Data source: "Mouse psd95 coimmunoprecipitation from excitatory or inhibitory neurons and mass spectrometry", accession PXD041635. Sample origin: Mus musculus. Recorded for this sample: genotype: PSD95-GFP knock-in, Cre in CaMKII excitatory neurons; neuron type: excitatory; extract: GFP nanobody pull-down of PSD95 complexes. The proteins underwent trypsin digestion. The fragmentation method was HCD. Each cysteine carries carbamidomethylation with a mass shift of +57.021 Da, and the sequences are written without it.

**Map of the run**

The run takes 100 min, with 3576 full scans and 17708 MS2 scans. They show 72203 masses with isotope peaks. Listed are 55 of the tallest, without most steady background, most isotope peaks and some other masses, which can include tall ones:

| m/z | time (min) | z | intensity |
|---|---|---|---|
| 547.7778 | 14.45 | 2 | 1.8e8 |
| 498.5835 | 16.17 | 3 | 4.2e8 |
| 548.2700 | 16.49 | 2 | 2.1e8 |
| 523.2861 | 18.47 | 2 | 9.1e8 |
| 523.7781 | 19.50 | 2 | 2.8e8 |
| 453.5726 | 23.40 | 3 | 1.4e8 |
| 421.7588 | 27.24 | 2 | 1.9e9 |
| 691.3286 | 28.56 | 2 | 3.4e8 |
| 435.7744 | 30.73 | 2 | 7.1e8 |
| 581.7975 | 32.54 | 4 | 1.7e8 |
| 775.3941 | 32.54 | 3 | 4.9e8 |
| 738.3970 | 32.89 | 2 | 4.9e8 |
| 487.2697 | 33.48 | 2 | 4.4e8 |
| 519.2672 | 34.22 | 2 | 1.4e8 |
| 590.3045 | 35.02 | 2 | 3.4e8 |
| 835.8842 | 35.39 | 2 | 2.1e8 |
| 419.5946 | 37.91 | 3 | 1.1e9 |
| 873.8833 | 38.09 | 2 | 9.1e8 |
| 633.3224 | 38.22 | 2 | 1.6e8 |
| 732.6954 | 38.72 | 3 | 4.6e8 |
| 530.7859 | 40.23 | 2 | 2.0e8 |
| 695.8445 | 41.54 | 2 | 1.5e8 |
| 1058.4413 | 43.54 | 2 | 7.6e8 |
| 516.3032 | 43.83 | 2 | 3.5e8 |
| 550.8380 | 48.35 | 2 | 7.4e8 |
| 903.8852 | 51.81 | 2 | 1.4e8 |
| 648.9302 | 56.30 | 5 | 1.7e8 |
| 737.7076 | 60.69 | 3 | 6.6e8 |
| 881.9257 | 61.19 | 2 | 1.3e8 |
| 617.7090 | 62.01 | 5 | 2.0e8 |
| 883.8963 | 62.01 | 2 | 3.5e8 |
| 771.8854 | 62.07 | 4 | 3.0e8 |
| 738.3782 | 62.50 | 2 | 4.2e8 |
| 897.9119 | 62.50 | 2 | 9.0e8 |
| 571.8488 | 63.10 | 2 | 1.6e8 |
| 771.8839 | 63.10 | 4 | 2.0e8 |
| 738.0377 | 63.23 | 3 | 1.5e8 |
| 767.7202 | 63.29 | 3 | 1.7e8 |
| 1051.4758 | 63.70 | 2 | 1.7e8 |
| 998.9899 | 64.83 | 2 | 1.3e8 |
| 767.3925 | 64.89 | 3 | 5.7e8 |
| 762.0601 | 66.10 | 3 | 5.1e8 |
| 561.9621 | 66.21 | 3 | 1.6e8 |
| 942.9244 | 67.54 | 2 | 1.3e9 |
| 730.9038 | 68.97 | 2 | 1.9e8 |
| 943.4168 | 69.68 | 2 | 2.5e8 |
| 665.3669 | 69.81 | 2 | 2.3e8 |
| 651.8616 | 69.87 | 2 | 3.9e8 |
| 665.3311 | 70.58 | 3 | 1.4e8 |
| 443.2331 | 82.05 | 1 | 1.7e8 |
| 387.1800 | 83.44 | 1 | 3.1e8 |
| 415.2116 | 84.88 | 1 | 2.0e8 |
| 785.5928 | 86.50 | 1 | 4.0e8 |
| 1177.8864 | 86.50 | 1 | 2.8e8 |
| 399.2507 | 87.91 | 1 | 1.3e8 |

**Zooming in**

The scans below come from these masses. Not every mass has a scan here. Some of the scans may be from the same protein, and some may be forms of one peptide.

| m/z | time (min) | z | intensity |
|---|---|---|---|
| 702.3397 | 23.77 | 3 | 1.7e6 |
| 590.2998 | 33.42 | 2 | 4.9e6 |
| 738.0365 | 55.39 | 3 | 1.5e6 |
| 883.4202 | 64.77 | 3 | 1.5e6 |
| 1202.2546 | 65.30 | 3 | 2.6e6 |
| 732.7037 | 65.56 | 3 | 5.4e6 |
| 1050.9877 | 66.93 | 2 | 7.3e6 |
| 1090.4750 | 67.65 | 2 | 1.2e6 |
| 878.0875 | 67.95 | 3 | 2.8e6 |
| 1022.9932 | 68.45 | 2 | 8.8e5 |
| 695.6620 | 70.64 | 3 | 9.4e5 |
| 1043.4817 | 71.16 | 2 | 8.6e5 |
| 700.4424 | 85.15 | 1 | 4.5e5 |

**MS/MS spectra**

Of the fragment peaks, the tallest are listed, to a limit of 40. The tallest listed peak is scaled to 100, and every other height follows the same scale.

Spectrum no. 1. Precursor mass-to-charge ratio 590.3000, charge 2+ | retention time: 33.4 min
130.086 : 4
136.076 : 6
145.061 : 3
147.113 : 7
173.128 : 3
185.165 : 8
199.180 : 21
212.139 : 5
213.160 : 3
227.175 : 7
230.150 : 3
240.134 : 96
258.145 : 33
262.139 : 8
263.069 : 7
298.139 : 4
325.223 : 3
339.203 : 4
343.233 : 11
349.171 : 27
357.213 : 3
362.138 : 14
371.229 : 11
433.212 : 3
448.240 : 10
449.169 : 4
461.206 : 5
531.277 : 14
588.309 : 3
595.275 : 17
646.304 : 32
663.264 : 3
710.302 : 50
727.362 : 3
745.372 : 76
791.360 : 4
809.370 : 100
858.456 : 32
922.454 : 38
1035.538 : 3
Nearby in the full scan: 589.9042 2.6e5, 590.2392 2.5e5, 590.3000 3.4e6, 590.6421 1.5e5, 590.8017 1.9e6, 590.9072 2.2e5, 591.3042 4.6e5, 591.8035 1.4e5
Peptide matches:
- GSLIVDM[+15.9949]VSDK, 0.99
Identified fragments: 130.086 (y1-NH3); 145.061 (b2); 147.113 (y1); 185.165 (internal IV-CO); 199.180 (internal LI-CO); 213.160 (internal IV); 227.175 (internal LI); 230.150 (a3); 240.134 (b3-H2O); 258.145 (b3); 262.139 (y2); 263.069 (internal DM[+15.9949]); 298.139 (y5²⁺); 343.233 (a4); 349.171 (y3); 362.138 (internal VDM[+15.9949]); 371.229 (b4); 448.240 (y4); 449.169 (internal DM[+15.9949]VS); 461.206 (internal VDM[+15.9949]V); 531.277 (y5-CH4SO); 595.275 (y5); 646.304 (y6-CH4SO); 710.302 (y6); 745.372 (y7-CH4SO); 791.360 (y7-H2O); 809.370 (y7); 858.456 (y8-CH4SO); 922.454 (y8); 1035.538 (y9)

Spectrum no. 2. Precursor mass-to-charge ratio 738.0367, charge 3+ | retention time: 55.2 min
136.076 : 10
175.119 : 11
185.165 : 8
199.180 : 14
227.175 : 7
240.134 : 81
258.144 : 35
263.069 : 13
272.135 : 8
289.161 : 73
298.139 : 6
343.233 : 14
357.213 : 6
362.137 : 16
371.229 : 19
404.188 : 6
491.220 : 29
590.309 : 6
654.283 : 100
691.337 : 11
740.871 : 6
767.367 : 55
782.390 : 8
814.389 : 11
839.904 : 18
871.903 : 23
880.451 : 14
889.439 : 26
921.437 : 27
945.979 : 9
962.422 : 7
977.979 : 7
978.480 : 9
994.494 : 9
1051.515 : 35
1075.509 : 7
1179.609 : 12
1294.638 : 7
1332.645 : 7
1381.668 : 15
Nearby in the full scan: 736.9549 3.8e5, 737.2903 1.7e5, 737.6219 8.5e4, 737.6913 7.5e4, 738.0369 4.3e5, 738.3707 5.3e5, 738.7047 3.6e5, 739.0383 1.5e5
Relative to scan 1, the neutral mass is about 1032.50 Da heavier. Recurring here: scan 1's b3 and b4. Shifted by that mass, divided by the ion's charge: scan 1's y1 to 1179.609 (y10 here), y2 to 1294.638 (y11 here), y3 to 1381.668 (y12 here), y5²⁺ to 814.389 (y14²⁺ here).
Peptide matches:
- GSLIVDM[+15.9949]VSDKGNLIYSDNR, 0.99
Identified fragments: 136.076 (Imm-Y); 175.119 (y1); 199.180 (internal LI-CO); 227.175 (internal LI); 240.134 (b3-H2O); 258.144 (b3); 263.069 (internal DM[+15.9949]); 272.135 (y2-NH3); 289.161 (y2); 343.233 (a4); 362.137 (internal VDM[+15.9949]); 371.229 (b4); 404.188 (y3); 491.220 (y4); 590.309 (y10²⁺); 654.283 (y5); 691.337 (y12²⁺); 740.871 (y13²⁺); 767.367 (y6); 782.390 (y14-CH4SO²⁺); 814.389 (y14²⁺); 839.904 (y15-CH4SO²⁺); 871.903 (y15²⁺); 880.451 (y7); 889.439 (y16-CH4SO²⁺); 921.437 (y16²⁺); 945.979 (y17-CH4SO²⁺); 977.979 (y17²⁺); 978.480 (y17²⁺ isotope); 994.494 (y8); 1051.515 (y9); 1179.609 (y10); 1294.638 (y11); 1332.645 (b13); 1381.668 (y12)

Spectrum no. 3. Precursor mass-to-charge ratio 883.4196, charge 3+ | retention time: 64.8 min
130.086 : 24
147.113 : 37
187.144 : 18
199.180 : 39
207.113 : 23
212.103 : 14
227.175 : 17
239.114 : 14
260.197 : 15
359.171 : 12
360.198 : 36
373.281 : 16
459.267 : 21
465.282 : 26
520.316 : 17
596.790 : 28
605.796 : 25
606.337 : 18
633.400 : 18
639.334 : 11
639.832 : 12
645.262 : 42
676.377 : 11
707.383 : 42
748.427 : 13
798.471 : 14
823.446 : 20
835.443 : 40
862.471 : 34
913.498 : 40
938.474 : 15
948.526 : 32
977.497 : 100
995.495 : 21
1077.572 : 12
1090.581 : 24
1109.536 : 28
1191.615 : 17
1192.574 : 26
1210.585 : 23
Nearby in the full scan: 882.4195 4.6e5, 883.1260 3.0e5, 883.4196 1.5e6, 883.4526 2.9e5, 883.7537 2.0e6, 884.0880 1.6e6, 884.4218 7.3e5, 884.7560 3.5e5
Peptide matches:
- SFQGKDSIFGENM[+15.9949]NELQTFVANR, 0.90
Identified fragments: 207.113 (a2); 360.198 (y3); 459.267 (y4); 606.337 (y5); 707.383 (y6); 835.443 (y7); 948.526 (y8); 1077.572 (y9); 1191.615 (y10)

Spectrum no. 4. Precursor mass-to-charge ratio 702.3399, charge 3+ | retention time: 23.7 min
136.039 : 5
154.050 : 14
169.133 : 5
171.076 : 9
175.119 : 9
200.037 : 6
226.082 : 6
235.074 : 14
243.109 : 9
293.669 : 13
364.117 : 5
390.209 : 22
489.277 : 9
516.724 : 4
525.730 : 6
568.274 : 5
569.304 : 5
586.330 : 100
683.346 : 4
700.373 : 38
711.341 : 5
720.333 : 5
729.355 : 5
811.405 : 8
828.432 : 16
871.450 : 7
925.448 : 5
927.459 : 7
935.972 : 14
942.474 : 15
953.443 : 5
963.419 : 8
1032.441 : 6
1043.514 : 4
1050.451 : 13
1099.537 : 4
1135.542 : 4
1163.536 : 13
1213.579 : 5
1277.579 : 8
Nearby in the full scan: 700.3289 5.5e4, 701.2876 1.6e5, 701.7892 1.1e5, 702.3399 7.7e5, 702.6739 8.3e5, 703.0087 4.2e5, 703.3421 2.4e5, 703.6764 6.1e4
Peptide matches:
- SM[+15.9949]ESLRQDSLNQNPVSQR, 0.99
Identified fragments: 171.076 (b2-CH4SO); 175.119 (y1); 235.074 (b2); 243.109 (internal NQ); 293.669 (y5²⁺); 364.117 (b3); 390.209 (y3); 489.277 (y4); 516.724 (b9-H2O²⁺); 525.730 (b9²⁺); 569.304 (y5-NH3); 586.330 (y5); 683.346 (y6-NH3); 700.373 (y6); 720.333 (b6); 811.405 (y7-NH3); 828.432 (y7); 871.450 (y15²⁺); 925.448 (y8-NH3); 927.459 (y16-NH3²⁺); 935.972 (y16²⁺); 942.474 (y8); 963.419 (b8); 1032.441 (b9-H2O); 1050.451 (b9); 1099.537 (b10-CH4SO); 1135.542 (a10); 1163.536 (b10); 1213.579 (b11-CH4SO); 1277.579 (b11)

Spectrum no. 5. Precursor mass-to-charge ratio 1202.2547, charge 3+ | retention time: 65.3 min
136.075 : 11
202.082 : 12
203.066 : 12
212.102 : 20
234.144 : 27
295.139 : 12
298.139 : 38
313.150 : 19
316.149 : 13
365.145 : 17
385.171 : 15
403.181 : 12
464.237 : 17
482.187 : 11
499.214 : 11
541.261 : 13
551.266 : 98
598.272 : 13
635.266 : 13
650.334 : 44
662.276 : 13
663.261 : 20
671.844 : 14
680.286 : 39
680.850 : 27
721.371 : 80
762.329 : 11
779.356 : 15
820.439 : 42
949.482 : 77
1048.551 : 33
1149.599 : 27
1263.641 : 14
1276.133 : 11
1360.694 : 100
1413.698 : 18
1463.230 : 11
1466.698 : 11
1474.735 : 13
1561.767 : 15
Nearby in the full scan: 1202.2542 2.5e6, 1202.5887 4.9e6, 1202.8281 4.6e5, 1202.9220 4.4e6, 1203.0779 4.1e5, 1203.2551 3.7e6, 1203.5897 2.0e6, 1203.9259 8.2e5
Peptide matches:
- DSLSNYVFQGQHPLTLNESNPNTVEVAVSTESK, 0.99
Identified fragments: 136.075 (Imm-Y); 202.082 (internal SN); 203.066 (b2); 212.102 (internal NP); 234.144 (y2); 295.139 (internal PNT-H2O); 298.139 (b3-H2O); 313.150 (internal PNT); 316.149 (b3); 365.145 (internal SNY); 385.171 (b4-H2O); 403.181 (b4); 464.237 (y4); 499.214 (b5-H2O); 541.261 (internal PNTVE); 551.266 (y5); 650.334 (y6); 662.276 (b6-H2O); 663.261 (b6-NH3); 671.844 (y13-H2O²⁺); 680.286 (b6); 680.850 (y13²⁺); 721.371 (y7); 762.329 (b7-NH3); 779.356 (b7); 820.439 (y8); 949.482 (y9); 1048.551 (y10); 1149.599 (y11); 1263.641 (y12); 1276.133 (y24²⁺); 1360.694 (y13); 1413.698 (y26²⁺); 1463.230 (y27²⁺); 1474.735 (y14); 1561.767 (y15)

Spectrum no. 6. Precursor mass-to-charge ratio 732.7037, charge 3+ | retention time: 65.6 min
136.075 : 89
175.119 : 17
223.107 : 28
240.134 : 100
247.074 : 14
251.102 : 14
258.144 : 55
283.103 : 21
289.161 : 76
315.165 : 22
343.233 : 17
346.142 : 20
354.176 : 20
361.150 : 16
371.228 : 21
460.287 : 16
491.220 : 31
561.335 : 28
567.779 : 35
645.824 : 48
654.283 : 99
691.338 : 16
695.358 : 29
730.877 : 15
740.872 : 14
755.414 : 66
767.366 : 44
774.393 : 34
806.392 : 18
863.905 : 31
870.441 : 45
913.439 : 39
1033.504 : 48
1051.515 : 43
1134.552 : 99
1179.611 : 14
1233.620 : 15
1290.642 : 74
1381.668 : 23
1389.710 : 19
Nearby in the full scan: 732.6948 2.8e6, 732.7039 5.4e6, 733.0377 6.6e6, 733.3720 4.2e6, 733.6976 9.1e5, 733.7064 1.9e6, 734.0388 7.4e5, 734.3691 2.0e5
Against scan 2, the neutral mass is about 16.00 Da lighter. Recurring here: that scan's y4, y5, y6, y9, y10, y12, y12²⁺ and y13²⁺. Moved by the same mass, divided by the ion's charge: scan 2's y14²⁺ to 806.392, y15²⁺ to 863.905, y16²⁺ to 913.439.
Peptide matches:
- GSLIVDMVSDKGNLIYSDNR, 0.99
Identified fragments: 136.075 (Imm-Y); 175.119 (y1); 223.107 (internal YS-CO); 240.134 (b3-H2O); 247.074 (internal DM); 251.102 (internal YS); 258.144 (b3); 289.161 (y2); 343.233 (a4); 346.142 (internal VDM); 371.228 (b4); 491.220 (y4); 654.283 (y5); 691.338 (y12²⁺); 740.872 (y13²⁺); 767.366 (y6); 806.392 (y14²⁺); 863.905 (y15²⁺); 913.439 (y16²⁺); 1033.504 (y9-H2O); 1051.515 (y9); 1179.611 (y10); 1381.668 (y12)

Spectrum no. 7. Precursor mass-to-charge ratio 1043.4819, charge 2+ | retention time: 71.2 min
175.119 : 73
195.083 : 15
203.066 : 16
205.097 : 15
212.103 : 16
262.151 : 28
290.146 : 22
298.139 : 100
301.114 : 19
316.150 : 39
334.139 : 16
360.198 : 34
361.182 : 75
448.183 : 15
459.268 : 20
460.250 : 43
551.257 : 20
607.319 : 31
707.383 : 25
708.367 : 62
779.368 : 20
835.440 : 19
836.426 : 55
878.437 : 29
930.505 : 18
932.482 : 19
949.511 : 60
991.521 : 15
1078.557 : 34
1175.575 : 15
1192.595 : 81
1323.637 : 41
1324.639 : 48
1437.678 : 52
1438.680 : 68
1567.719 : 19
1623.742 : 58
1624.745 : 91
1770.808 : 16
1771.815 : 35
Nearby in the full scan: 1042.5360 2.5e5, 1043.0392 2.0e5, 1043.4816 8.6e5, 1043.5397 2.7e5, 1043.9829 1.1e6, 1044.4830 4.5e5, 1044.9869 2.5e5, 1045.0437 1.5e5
Peptide matches:
- DSIFGENMNELQTFVAN[+0.9840]R, 0.99
Identified fragments: 175.119 (y1); 203.066 (b2); 205.097 (internal FG); 290.146 (y2); 298.139 (b3-H2O); 301.114 (internal GEN); 316.150 (b3); 334.139 (internal FGE); 361.182 (y3); 448.183 (internal FGEN); 460.250 (y4); 607.319 (y5); 708.367 (y6); 836.426 (y7); 932.482 (y8-NH3); 949.511 (y8); 1078.557 (y9); 1175.575 (y10-NH3); 1192.595 (y10); 1323.637 (y11); 1324.639 (y11 isotope); 1437.678 (y12); 1438.680 (y12 isotope); 1623.742 (y14); 1624.745 (y14 isotope); 1770.808 (y15)

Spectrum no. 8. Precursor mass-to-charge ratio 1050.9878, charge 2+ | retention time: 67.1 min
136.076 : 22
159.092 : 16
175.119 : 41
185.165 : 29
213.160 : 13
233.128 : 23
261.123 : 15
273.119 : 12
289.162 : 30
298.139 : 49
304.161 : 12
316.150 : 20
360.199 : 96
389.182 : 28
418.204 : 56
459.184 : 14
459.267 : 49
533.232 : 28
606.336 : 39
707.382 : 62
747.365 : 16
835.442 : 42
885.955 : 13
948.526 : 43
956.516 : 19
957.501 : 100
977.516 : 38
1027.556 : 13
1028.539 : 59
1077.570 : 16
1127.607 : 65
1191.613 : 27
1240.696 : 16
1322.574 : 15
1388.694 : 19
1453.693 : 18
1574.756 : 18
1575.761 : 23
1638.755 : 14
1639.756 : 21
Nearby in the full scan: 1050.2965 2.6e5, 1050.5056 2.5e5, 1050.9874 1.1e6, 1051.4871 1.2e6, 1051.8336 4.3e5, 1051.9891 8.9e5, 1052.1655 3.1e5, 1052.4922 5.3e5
Against scan 3, the neutral mass is about 547.28 Da lighter. The peaks in common include scan 3's y3, y4, y5, y6, y7, y8, y9 and y10.
Peptide matches:
- DSIFGENM[+15.9949]NELQTFVANR, 0.99
Identified fragments: 175.119 (y1); 289.162 (y2); 298.139 (b3-H2O); 316.150 (b3); 360.199 (y3); 459.267 (y4); 606.336 (y5); 707.382 (y6); 835.442 (y7); 948.526 (y8); 1077.570 (y9); 1191.613 (y10); 1388.694 (y12-CH4SO); 1574.756 (y14-CH4SO); 1575.761 (y14-CH4SO isotope); 1638.755 (y14); 1639.756 (y14 isotope)

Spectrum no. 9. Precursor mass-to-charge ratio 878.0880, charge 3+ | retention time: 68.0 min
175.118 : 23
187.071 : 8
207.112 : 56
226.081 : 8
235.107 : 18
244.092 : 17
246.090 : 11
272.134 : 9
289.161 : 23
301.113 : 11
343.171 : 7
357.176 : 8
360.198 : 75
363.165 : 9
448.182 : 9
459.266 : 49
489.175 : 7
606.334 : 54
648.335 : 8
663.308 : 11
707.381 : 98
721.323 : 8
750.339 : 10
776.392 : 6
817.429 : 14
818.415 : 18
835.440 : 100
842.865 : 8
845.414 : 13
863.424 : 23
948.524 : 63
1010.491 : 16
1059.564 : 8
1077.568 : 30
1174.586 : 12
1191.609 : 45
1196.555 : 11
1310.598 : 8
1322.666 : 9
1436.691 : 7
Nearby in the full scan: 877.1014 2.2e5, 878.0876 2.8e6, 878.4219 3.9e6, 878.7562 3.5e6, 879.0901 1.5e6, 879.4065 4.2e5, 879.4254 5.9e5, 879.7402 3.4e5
Compared with scan 3, this peptide measures about 15.99 Da lighter. The peaks in common include that scan's y3, y4, y5, y6, y7, y8, y9 and y10.
Peptide matches:
- SFQGKDSIFGENMNELQTFVANR, 0.99
Identified fragments: 175.118 (y1); 187.071 (internal GE); 207.112 (a2); 226.081 (internal EN-H2O); 235.107 (b2); 244.092 (internal EN); 246.090 (internal NM); 272.134 (y2-NH3); 289.161 (y2); 301.113 (internal GEN); 343.171 (y3-NH3); 357.176 (internal NEL); 360.198 (y3); 363.165 (b3); 448.182 (internal FGEN); 459.266 (y4); 489.175 (internal ENMN); 606.334 (y5); 663.308 (b6); 707.381 (y6); 721.323 (b13²⁺); 750.339 (b7); 817.429 (y7-H2O); 818.415 (y7-NH3); 835.440 (y7); 842.865 (b15²⁺); 845.414 (b8-H2O); 863.424 (b8); 948.524 (y8); 1010.491 (b9); 1059.564 (y9-H2O); 1077.568 (y9); 1174.586 (y10-NH3); 1191.609 (y10); 1196.555 (b11); 1310.598 (b12); 1436.691 (y12)

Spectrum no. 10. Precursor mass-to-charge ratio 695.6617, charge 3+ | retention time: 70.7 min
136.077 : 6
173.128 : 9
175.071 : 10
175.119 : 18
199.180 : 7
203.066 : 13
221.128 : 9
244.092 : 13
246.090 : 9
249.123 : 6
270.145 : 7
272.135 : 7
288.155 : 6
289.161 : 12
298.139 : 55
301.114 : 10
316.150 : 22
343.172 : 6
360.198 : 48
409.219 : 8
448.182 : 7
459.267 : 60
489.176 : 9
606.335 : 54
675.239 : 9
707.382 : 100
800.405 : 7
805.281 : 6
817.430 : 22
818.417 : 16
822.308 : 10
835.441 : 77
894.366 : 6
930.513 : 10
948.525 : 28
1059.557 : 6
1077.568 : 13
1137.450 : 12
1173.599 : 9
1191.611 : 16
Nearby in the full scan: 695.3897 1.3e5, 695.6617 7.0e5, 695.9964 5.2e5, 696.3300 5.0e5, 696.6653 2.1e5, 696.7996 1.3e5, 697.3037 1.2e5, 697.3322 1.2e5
Relative to scan 7, the neutral mass is about 0.99 Da lighter. Recurring here: scan 7's b2, b3 and y1. Moved by the same mass: that scan's y2 to 289.161, y3 to 360.198, y4 to 459.267, y5 to 606.335, y6 to 707.382.
Peptide matches:
- DSIFGENMNELQTFVANR, 0.99
Identified fragments: 175.071 (a2); 175.119 (y1); 203.066 (b2); 221.128 (internal TF-CO); 244.092 (internal EN); 246.090 (internal NM); 249.123 (internal TF); 272.135 (y2-NH3); 288.155 (a3); 289.161 (y2); 298.139 (b3-H2O); 301.114 (internal GEN); 316.150 (b3); 343.172 (y3-NH3); 360.198 (y3); 409.219 (y7-H2O²⁺); 448.182 (internal FGEN); 459.267 (y4); 489.176 (internal ENMN); 606.335 (y5); 707.382 (y6); 817.430 (y7-H2O); 818.417 (y7-NH3); 835.441 (y7); 894.366 (b8); 930.513 (y8-H2O); 948.525 (y8); 1059.557 (y9-H2O); 1077.568 (y9); 1137.450 (b10); 1173.599 (y10-H2O); 1191.611 (y10)

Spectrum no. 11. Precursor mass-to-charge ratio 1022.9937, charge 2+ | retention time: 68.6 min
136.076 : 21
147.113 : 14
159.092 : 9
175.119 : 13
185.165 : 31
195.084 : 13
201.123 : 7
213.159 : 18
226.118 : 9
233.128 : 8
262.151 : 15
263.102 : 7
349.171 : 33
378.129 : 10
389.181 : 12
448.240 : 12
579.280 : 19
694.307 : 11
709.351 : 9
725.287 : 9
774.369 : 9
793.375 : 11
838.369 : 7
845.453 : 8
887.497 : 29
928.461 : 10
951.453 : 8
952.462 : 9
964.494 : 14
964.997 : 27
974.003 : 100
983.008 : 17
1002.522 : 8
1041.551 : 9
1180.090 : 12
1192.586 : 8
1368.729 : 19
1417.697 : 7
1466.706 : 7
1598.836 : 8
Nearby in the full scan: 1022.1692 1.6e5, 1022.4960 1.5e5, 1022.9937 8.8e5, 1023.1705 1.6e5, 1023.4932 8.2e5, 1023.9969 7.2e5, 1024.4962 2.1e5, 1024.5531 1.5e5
Relative to scan 1, this peptide measures about 865.39 Da heavier. Shared peaks include scan 1's y1, y3 and y4.
Peptide matches:
- AADFIQRGS[+79.9663]LIVDMVSDK, 0.90
Identified fragments: 147.113 (y1); 185.165 (internal IV-CO); 213.159 (internal IV); 263.102 (internal DF); 349.171 (y3); 448.240 (y4); 579.280 (y5); 694.307 (y6); 793.375 (y7); 845.453 (y15-H3PO4²⁺); 928.461 (b9-H3PO4); 974.003 (precursor-H3PO4²⁺); 1002.522 (y9-NH3); 1041.551 (b10-H3PO4); 1368.729 (b13-H3PO4); 1466.706 (b13); 1598.836 (b15-H3PO4)

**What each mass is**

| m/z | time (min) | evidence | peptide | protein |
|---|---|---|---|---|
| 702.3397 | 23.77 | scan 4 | SM[+15.9949]ESLRQDSLNQNPVSQR | Grin2a |
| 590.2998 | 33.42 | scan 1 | GSLIVDM[+15.9949]VSDK | Grin2a |
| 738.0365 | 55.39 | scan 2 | GSLIVDM[+15.9949]VSDKGNLIYSDNR | Grin2a |
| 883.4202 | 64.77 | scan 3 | SFQGKDSIFGENM[+15.9949]NELQTFVANR | Grin2a |
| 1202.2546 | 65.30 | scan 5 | DSLSNYVFQGQHPLTLNESNPNTVEVAVSTESK | Grin2a |
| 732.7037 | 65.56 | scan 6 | GSLIVDMVSDKGNLIYSDNR | Grin2a |
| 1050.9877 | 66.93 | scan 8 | DSIFGENM[+15.9949]NELQTFVANR | Grin2a |
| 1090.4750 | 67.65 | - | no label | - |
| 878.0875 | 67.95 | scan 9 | SFQGKDSIFGENMNELQTFVANR | Grin2a |
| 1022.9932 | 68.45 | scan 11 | AADFIQRGS[+79.9663]LIVDMVSDK | Grin2a |
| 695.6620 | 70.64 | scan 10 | DSIFGENMNELQTFVANR | Grin2a |
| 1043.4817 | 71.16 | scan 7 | DSIFGENMNELQTFVAN[+0.9840]R | Grin2a |
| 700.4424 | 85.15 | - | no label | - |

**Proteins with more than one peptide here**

- Scans 1, 2, 3, 4, 5, 6, 7, 8, 9, 10 and 11: 7 peptides of Glutamate receptor ionotropic, NMDA 2A (Grin2a, P35436). These scans cover residues 921-970, 973-1005 and 1017-1034 of its 1464 residues.